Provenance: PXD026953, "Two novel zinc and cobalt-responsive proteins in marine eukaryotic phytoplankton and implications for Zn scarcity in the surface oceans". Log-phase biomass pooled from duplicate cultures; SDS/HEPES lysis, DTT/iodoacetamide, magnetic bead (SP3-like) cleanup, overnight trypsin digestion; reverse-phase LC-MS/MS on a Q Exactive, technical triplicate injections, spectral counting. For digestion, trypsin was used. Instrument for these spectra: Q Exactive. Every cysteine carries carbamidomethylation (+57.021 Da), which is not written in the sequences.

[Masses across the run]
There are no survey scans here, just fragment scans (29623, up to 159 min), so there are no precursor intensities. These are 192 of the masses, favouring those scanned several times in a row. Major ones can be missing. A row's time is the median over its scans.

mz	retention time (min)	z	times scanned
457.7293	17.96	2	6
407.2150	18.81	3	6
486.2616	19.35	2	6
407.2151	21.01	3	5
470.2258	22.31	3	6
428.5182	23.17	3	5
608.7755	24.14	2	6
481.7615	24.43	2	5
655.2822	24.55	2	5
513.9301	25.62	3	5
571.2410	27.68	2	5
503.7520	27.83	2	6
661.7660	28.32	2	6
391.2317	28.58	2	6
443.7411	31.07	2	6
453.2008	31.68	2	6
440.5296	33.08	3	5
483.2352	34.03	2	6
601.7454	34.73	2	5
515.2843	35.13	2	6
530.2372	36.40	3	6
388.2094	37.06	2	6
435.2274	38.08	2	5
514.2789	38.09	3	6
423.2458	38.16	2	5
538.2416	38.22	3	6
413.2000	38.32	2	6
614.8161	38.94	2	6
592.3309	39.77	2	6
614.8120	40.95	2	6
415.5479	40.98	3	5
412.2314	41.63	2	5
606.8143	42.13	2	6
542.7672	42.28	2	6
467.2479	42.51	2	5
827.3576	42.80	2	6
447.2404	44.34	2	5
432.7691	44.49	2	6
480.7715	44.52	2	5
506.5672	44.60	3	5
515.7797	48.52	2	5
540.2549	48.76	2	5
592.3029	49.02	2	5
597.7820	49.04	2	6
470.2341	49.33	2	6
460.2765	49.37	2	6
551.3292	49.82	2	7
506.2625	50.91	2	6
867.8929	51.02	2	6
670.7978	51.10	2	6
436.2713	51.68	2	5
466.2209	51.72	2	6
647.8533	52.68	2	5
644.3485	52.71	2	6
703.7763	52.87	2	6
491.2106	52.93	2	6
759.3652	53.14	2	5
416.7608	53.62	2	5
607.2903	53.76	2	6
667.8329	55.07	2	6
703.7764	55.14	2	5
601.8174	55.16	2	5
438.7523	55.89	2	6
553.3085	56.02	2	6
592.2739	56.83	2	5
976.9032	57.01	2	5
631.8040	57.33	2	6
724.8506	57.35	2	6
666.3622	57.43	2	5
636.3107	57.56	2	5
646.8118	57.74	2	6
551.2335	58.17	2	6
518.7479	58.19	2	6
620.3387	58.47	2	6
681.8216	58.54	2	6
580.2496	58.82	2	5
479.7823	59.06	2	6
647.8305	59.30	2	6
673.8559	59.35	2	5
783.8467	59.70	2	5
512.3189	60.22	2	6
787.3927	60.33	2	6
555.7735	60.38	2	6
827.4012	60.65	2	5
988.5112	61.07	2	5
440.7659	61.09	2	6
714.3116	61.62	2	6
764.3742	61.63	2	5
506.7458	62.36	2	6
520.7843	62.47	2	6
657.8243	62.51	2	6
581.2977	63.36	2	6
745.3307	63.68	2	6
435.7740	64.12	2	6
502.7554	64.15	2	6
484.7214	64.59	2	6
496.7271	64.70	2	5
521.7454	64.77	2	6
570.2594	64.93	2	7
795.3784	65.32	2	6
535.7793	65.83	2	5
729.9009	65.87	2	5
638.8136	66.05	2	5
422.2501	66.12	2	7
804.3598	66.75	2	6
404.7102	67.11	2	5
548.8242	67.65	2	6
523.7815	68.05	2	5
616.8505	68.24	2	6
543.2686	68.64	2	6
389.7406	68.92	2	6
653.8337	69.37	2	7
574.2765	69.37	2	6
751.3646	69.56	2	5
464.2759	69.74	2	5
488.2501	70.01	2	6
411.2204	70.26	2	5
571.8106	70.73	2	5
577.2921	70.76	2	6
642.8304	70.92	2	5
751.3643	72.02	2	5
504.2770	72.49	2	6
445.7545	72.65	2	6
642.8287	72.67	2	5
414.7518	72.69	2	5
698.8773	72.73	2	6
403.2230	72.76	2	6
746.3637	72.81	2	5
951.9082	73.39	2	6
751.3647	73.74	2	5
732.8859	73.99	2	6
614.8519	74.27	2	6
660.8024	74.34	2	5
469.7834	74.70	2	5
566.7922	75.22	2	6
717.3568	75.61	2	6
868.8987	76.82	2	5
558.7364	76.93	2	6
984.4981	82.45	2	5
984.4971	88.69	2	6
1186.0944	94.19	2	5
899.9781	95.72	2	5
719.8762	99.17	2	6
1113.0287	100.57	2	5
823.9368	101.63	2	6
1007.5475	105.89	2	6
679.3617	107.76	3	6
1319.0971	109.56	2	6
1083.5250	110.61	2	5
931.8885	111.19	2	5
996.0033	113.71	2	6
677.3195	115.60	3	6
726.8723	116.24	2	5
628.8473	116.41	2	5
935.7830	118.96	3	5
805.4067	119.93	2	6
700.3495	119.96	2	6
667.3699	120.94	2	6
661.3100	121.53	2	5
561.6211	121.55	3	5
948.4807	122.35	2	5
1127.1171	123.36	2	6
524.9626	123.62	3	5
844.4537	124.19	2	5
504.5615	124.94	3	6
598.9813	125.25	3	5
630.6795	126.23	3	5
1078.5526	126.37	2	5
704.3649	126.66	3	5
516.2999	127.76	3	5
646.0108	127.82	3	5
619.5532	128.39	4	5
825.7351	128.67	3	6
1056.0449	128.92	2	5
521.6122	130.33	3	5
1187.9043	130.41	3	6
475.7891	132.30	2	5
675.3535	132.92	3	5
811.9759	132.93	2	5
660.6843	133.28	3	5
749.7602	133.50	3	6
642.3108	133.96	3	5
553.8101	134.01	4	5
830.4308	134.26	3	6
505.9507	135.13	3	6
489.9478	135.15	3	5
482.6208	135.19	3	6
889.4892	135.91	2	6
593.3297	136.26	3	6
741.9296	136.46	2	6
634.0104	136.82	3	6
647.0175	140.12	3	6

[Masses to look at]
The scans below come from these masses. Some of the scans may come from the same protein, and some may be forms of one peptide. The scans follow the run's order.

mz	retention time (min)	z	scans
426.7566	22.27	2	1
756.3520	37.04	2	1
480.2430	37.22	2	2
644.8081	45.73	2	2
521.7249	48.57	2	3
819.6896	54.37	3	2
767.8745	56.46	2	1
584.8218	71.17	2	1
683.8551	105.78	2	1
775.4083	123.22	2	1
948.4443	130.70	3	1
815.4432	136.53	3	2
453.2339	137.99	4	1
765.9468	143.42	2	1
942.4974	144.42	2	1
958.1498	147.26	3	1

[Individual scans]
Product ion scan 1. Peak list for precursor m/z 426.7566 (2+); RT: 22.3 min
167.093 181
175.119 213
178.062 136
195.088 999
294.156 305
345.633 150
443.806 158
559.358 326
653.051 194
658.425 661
Peak annotations:
a(2): 167.093
y(1): 175.119
b(2): 195.088
b(3): 294.156
y(5): 559.358
y(6): 658.425
Possible identities: {"GHVVLATR": "probable"}
From: AAA+ ATPase domain-containing protein (THAPSDRAFT_270323, B8C163, Thalassiosira pseudonana)

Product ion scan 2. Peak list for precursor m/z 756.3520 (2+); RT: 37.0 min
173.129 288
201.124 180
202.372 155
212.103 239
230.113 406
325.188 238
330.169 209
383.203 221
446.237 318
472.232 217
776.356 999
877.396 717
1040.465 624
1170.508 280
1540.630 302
Peak annotations:
SL-CO internal: 173.129
SL internal: 201.124
b(3)-H2O: 212.103
b(3): 230.113
b(4)-H2O: 325.188
SLE internal: 330.169
y(4): 446.237
b(5): 472.232
y(8): 776.356
y(9): 877.396
y(10): 1040.465
Possible identities: {"AASLEYTGGTDANNK": "probable"}
From: AAA+ ATPase domain-containing protein (THAPSDRAFT_270323, B8C163, Thalassiosira pseudonana)

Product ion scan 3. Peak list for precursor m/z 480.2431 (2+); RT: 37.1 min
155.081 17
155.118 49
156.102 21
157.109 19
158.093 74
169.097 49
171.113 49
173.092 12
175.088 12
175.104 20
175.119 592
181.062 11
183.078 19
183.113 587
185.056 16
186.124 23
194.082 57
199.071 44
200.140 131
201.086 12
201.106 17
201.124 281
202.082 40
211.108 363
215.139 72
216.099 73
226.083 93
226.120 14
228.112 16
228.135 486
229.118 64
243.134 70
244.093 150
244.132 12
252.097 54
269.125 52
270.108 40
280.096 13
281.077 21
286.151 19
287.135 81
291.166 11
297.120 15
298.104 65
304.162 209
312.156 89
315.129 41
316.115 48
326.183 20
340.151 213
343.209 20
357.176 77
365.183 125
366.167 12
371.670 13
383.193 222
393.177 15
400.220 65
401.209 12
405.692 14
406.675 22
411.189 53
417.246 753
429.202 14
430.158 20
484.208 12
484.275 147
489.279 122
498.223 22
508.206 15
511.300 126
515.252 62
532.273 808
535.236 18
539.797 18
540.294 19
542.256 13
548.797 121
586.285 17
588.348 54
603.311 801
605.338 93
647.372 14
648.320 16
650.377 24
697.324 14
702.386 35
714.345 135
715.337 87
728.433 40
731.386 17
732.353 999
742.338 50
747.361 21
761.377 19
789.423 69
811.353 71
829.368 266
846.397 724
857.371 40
Peak annotations:
y(1)-H2O: 157.109
y(1)-NH3: 158.093
EA-CO internal: 173.092
y(1): 175.119
EA-H2O internal: 183.078
a(2): 200.140
EA internal: 201.086
DI-CO internal: 201.124
b(2)-NH3: 211.108
IE-CO internal: 215.139
NE-CO internal: 216.099
NE-H2O internal: 226.083
b(2): 228.135
DI internal: 229.118
IE internal: 243.134
NE internal: 244.093
y(2)-H2O: 286.151
y(2)-NH3: 287.135
NEA-H2O internal: 297.120
EAD-H2O internal: 298.104
y(2): 304.162
NEA internal: 315.129
EAD internal: 316.115
b(3)-NH3: 340.151
b(3): 357.176
y(3)-NH3: 400.220
b(4)-NH3: 411.189
y(3): 417.246
NEAD internal: 430.158
y(4)-NH3: 515.252
y(4): 532.273
y(5)-NH3: 586.285
y(5): 603.311
y(6)-H2O: 714.345
y(6): 732.353
y(7)-NH3: 829.368
y(7): 846.397
Possible identities: {"LNEADIER": "confident"}
From: AAA+ ATPase domain-containing protein (THAPSDRAFT_270323, B8C163, Thalassiosira pseudonana)

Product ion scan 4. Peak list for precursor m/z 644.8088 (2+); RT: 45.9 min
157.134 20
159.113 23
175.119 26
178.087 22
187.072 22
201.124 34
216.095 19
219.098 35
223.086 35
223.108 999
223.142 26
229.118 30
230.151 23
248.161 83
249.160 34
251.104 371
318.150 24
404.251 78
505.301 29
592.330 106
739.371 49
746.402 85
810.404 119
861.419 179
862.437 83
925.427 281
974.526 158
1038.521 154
Peak annotations:
DA internal: 187.072
VT internal: 201.124
a(2): 223.108
LD internal: 229.118
y(2)-H2O: 230.151
y(2): 248.161
b(2): 251.104
y(4): 404.251
y(5): 505.301
y(6): 592.330
y(7): 739.371
y(8)-CH4SO: 746.402
y(8): 810.404
y(9): 925.427
y(10): 1038.521
Possible identities: {"SYLDAM(ox)STGVTK": "confident"}
From: Diatom pyrenoid component 2 domain-containing protein (THAPSDRAFT_1786, B8BRY1, Thalassiosira pseudonana)

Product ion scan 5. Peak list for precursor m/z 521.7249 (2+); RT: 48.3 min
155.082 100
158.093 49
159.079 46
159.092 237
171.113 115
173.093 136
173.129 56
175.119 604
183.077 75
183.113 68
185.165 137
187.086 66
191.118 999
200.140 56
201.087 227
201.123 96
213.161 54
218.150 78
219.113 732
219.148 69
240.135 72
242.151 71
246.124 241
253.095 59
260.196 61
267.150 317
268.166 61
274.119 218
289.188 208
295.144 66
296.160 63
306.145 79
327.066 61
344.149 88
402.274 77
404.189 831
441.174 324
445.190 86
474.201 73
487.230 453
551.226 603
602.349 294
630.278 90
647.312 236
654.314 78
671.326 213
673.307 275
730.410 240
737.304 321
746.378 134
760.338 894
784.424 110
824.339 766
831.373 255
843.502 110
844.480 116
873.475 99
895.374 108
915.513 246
Peak annotations:
y(1)-NH3: 158.093
Imm-W: 159.092
y(1): 175.119
a(2): 191.118
b(2): 219.113
SW-CO internal: 246.124
SW internal: 274.119
b(3): 306.145
y(4): 404.189
y(5)-CH4SO: 487.230
y(5): 551.226
y(6)-CH4SO: 673.307
y(6): 737.304
y(7)-CH4SO: 760.338
y(7): 824.339
y(8)-CH4SO: 831.373
y(8): 895.374
Possible identities: {"FASWM(ox)GGDR": "confident"}
From: phosphoenolpyruvate carboxylase (PEPC2, W8VLS4, Thalassiosira pseudonana)

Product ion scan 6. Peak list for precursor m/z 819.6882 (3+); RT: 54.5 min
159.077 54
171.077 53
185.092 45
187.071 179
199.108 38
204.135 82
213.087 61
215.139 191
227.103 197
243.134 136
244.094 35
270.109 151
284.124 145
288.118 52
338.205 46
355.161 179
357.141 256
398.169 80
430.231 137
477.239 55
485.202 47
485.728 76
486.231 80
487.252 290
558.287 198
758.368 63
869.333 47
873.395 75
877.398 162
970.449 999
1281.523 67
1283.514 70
Peak annotations:
a(2): 159.077
SP internal: 185.092
b(2): 187.071
PE-CO internal: 199.108
y(2): 204.135
PD internal: 213.087
PE internal: 227.103
b(3)-H2O: 270.109
PEG internal: 284.124
b(3): 288.118
PEQ internal: 355.161
b(4)-H2O: 357.141
PEGN internal: 398.169
y(4): 430.231
y(10)²⁺: 485.728
y(10)²⁺ iso1: 486.231
y(5): 487.252
y(6): 558.287
y(8): 758.368
y(9): 873.395
y(10): 970.449
Possible identities: {"DATSPEQCSPEGNLPDAEAGPEGK via the M+1 peak": "likely", "DATSPEQCSPEGN(deam)LPDAEAGPEGK": "unlikely"}
A deamidated peptide is hard to tell from a heavier isotope of the unmodified one.
From: Ascorbate peroxidase (ApxS, B8C590, Thalassiosira pseudonana)

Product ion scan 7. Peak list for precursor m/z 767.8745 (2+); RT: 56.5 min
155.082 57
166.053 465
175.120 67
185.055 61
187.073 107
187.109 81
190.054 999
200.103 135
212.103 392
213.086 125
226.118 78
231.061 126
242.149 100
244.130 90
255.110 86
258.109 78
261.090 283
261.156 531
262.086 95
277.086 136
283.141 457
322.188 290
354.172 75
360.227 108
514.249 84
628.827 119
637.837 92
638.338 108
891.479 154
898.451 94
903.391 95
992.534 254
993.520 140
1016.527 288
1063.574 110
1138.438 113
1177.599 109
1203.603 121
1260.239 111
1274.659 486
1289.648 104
Peak annotations:
b(1): 190.054
PN internal: 212.103
y(2)-NH3: 244.130
b(2): 261.090
y(2): 261.156
APN internal: 283.141
y(3): 360.227
y(12)-H2O²⁺: 628.827
y(12)²⁺: 637.837
y(12)²⁺ iso1: 638.338
y(8): 891.479
y(9): 992.534
y(10): 1063.574
y(11): 1177.599
y(12): 1274.659
Possible identities: {"(ac)-M(ox)APNATETTSLVNK": "confident"}
From: Major facilitator superfamily (MFS) profile domain-containing protein (THAPSDRAFT_22565, B8C1V2, Thalassiosira pseudonana)

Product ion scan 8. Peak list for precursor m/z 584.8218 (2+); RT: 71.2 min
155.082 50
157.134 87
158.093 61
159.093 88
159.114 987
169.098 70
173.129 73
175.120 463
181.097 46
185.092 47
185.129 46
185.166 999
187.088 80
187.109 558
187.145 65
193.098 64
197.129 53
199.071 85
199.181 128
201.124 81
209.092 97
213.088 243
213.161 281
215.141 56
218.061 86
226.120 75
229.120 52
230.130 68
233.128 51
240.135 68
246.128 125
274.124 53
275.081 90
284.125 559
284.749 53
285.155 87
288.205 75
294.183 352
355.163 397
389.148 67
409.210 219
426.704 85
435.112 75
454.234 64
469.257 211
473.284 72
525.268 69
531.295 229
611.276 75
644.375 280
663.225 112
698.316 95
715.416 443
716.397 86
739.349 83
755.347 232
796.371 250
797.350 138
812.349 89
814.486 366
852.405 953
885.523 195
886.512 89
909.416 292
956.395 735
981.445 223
Peak annotations:
y(1)-NH3: 158.093
y(1): 175.120
a(2): 185.092
b(2): 213.088
PAA internal: 240.135
b(3): 284.125
y(2): 288.205
b(4): 355.163
b(5): 454.234
b(6): 525.268
y(5): 531.295
y(6): 644.375
y(7): 715.416
y(8): 814.486
y(9): 885.523
Possible identities: {"DPAAVALGGEIR": "confident"}
From: phosphoenolpyruvate carboxylase (PEPC2, W8VLS4, Thalassiosira pseudonana)

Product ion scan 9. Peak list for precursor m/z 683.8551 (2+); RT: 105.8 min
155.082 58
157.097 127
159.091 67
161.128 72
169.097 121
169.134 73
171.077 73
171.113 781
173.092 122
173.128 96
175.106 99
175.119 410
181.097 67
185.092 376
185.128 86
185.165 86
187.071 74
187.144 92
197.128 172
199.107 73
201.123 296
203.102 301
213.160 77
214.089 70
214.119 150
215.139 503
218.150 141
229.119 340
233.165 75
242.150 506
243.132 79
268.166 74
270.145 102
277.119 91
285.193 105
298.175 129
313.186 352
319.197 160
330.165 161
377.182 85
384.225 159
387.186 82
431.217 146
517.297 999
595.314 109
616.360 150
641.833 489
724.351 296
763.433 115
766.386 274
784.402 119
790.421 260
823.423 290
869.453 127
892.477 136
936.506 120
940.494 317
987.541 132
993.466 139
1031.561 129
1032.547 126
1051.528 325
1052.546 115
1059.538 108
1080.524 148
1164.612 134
Peak annotations:
a(2): 175.106
b(2)-H2O: 185.092
b(2): 203.102
b(3)-H2O: 298.175
b(4): 431.217
y(5): 595.314
y(6): 724.351
y(7): 823.423
y(8): 936.506
y(9)-CH4SO: 987.541
y(9): 1051.528
y(10): 1164.612
Possible identities: {"TTIDLVEM(ox)TLSK": "probable"}
From: phosphoenolpyruvate carboxylase (PEPC2, W8VLS4, Thalassiosira pseudonana)

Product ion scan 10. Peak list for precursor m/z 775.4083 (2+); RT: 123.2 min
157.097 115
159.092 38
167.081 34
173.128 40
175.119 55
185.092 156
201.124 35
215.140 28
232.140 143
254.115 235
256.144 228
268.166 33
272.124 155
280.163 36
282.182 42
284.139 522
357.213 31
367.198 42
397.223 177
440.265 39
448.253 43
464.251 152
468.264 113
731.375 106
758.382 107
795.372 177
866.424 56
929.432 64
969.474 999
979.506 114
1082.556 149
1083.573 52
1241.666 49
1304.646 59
Peak annotations:
Imm-W: 159.092
y(1): 175.119
y(2): 232.140
b(3): 282.182
LPW internal: 397.223
a(4): 440.265
b(4): 468.264
y(13)-NH3²⁺: 731.375
y(7): 758.382
y(9): 969.474
y(10): 1082.556
Possible identities: {"ALPWLPNPSNLDGR": "probable"}
From: Fucoxanthin chlorophyll a/c light-harvesting protein, lhcr type (Lhcr14, B8C0K4, Thalassiosira pseudonana)

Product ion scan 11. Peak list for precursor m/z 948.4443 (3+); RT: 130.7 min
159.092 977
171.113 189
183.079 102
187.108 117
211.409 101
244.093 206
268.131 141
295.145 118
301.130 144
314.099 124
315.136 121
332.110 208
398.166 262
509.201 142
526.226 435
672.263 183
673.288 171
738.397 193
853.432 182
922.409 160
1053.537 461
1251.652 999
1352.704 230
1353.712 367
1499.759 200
Peak annotations:
Imm-W: 159.092
b(3): 244.093
FF internal: 295.145
WN internal: 301.130
PGNE internal: 398.166
PGNEQ internal: 526.226
b(6): 672.263
PGNEQF internal: 673.288
y(6): 738.397
y(7): 853.432
y(9): 1053.537
y(11): 1251.652
y(12): 1352.704
y(12) iso1: 1353.712
y(13): 1499.759
Possible identities: {"DGAWNQPGNEQFFTPTSIDTLETFK": "probable"}
From: phosphoenolpyruvate carboxylase (PEPC2, W8VLS4, Thalassiosira pseudonana)

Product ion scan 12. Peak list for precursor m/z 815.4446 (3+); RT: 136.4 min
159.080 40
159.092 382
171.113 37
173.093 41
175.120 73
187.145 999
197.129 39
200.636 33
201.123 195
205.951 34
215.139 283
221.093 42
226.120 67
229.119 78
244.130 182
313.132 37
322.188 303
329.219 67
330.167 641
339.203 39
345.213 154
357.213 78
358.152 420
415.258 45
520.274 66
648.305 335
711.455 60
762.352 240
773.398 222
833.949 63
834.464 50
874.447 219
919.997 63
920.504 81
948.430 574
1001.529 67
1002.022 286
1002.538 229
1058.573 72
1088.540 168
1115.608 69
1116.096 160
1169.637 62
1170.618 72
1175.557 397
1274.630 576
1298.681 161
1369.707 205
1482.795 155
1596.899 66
Peak annotations:
a(2): 187.145
b(2)-H2O: 197.129
b(2): 215.139
TAA-H2O internal: 226.120
TAA internal: 244.130
b(3): 330.167
y(3): 345.213
TAAL internal: 357.213
y(6): 711.455
y(15)²⁺: 833.949
y(17)²⁺: 919.997
y(17)²⁺ iso1: 920.504
y(18)²⁺: 1001.529
y(20)²⁺: 1115.608
y(10): 1169.637
y(11): 1298.681
y(12): 1369.707
y(13): 1482.795
Possible identities: {"TLDIYTAALLAEQNTDRPLPTK": "probable"}
From: phosphoenolpyruvate carboxylase (PEPC2, W8VLS4, Thalassiosira pseudonana)

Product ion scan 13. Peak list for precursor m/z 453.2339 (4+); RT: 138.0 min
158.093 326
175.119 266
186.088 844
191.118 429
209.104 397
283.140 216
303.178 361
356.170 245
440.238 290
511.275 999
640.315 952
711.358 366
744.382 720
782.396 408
Peak annotations:
y(1)-NH3: 158.093
y(1): 175.119
AN internal: 186.088
a(2): 191.118
AH internal: 209.104
y(2): 303.178
FAH internal: 356.170
y(3): 440.238
y(4): 511.275
y(5): 640.315
y(6): 711.358
b(7): 744.382
y(7): 782.396
Possible identities: {"AFAHFLGVANAAEAHQR": "confident"}
From: phosphoenolpyruvate carboxylase (PEPC2, W8VLS4, Thalassiosira pseudonana)

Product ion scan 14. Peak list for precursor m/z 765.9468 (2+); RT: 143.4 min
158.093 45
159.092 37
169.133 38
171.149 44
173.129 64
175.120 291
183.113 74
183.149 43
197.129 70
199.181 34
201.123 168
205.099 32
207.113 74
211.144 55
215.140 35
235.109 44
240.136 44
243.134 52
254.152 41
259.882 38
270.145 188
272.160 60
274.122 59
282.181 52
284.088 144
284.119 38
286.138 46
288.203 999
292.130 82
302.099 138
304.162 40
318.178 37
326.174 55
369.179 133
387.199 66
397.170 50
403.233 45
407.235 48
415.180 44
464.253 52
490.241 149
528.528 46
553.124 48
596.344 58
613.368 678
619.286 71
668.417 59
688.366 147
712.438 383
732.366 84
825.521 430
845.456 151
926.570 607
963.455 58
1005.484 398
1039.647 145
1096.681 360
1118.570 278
Peak annotations:
y(1)-NH3: 158.093
VP-CO internal: 169.133
a(2): 173.129
y(1): 175.120
b(2)-H2O: 183.113
PL-CO internal: 183.149
VP internal: 197.129
b(2): 201.123
FG internal: 205.099
SF-CO internal: 207.113
PL internal: 211.144
LT internal: 215.140
SF internal: 235.109
GLT-H2O internal: 254.152
b(3)-H2O: 270.145
GLT internal: 272.160
SFG-H2O internal: 274.122
y(2): 288.203
SFG internal: 292.130
PLD internal: 326.174
y(3): 403.233
y(5)-NH3: 596.344
y(5): 613.368
b(7)-H2O: 688.366
y(6): 712.438
y(7): 825.521
y(8): 926.570
y(9): 1039.647
y(10): 1096.681
Possible identities: {"LSSFGLTLVPLDIR": "confident"}
From: phosphoenolpyruvate carboxylase (PEPC2, W8VLS4, Thalassiosira pseudonana)

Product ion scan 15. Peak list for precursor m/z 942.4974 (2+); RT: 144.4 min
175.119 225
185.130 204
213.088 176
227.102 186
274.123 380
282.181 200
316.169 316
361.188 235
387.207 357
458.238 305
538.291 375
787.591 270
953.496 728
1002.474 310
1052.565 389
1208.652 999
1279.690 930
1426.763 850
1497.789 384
Peak annotations:
LA internal: 185.130
b(3): 274.123
AML internal: 316.169
b(4): 387.207
b(5): 458.238
y(4): 538.291
y(8): 953.496
y(9): 1052.565
y(11): 1208.652
y(12): 1279.690
y(13): 1426.763
y(14): 1497.789
Possible identities: {"AAMLAFAGVVTQSVLYDK": "probable"}
From: Fucoxanthin chlorophyll a/c light-harvesting protein, lhcr type (Lhcr14, B8C0K4, Thalassiosira pseudonana)

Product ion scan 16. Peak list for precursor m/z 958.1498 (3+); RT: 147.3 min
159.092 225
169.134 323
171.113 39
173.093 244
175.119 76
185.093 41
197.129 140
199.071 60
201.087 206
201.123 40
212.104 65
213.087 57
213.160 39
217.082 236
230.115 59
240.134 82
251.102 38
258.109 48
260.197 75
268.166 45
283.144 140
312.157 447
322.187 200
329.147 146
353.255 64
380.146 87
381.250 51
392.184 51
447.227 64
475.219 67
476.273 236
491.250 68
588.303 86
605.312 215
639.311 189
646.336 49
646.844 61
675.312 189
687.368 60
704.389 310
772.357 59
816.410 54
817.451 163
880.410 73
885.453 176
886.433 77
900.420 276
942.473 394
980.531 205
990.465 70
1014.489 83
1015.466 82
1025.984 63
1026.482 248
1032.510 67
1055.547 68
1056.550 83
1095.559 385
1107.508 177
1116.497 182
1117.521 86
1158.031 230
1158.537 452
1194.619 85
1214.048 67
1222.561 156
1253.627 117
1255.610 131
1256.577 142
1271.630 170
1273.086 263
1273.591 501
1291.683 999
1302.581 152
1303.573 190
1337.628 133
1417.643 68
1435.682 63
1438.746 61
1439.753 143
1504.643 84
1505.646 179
Peak annotations:
b(2): 171.113
y(2): 260.197
PLG internal: 268.166
PVD internal: 312.157
SEY internal: 380.146
PLGI internal: 381.250
DYL internal: 392.184
PVDY internal: 475.219
y(4): 476.273
VDYL internal: 491.250
PVDYL internal: 588.303
y(5): 605.312
y(11)²⁺: 646.336
y(11)²⁺ iso1: 646.844
b(7): 675.312
y(6)-NH3: 687.368
y(6): 704.389
b(8): 772.357
y(7): 817.451
b(9): 885.453
b(10): 942.473
y(8): 980.531
b(11): 1055.547
b(11) iso1: 1056.550
y(9): 1095.559
y(10): 1194.619
b(13)-H2O: 1253.627
b(13): 1271.630
y(11): 1291.683
b(14)-NH3: 1417.643
y(12): 1438.746
Possible identities: {"IGANGFDPLGISEYFPVDYLVESEIK": "confident"}
From: Fucoxanthin chlorophyll a/c light-harvesting protein, lhcr type (Lhcr14, B8C0K4, Thalassiosira pseudonana)

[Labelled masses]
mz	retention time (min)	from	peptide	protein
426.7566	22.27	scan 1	GHVVLATR	AAA+ ATPase domain-containing protein (B8C163)
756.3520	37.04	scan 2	AASLEYTGGTDANNK	AAA+ ATPase domain-containing protein (B8C163)
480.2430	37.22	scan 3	LNEADIER	AAA+ ATPase domain-containing protein (B8C163)
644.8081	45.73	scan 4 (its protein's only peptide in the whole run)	SYLDAM(ox)STGVTK	Diatom pyrenoid component 2 domain-containing protein (B8BRY1) (rests on one peptide)
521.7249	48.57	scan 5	FASWM(ox)GGDR	PEPC2
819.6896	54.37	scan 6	DATSPEQCSPEGNLPDAEAGPEGK via the M+1 peak (uncertain)	ApxS
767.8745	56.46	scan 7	(ac)-M(ox)APNATETTSLVNK	Major facilitator superfamily (MFS) profile domain-containing protein (B8C1V2)
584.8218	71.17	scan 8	DPAAVALGGEIR	PEPC2
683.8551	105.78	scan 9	TTIDLVEM(ox)TLSK	PEPC2
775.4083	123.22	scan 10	ALPWLPNPSNLDGR	Lhcr14
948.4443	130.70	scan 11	DGAWNQPGNEQFFTPTSIDTLETFK	PEPC2
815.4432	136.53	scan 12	TLDIYTAALLAEQNTDRPLPTK	PEPC2
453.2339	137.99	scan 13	AFAHFLGVANAAEAHQR	PEPC2
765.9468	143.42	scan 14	LSSFGLTLVPLDIR	PEPC2
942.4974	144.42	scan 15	AAMLAFAGVVTQSVLYDK	Lhcr14
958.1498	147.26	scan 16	IGANGFDPLGISEYFPVDYLVESEIK	Lhcr14

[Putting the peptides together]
- Scans 1, 2 and 3: 3 peptides of AAA+ ATPase domain-containing protein (THAPSDRAFT_270323, B8C163, Thalassiosira pseudonana). These scans cover residues 43-57, 66-73 and 200-207 of its 411 residues.
- Scans 5, 8, 9, 11, 12, 13 and 14: 7 peptides of phosphoenolpyruvate carboxylase (PEPC2, W8VLS4, Thalassiosira pseudonana). These scans cover residues 168-184, 369-377, 527-540, 587-611, 784-805, 916-927 and 943-954 of its 1036 residues.
- Scans 10, 15 and 16: 3 peptides of Fucoxanthin chlorophyll a/c light-harvesting protein, lhcr type (Lhcr14, B8C0K4, Thalassiosira pseudonana). These scans cover residues 37-76 and 181-198 of its 203 residues.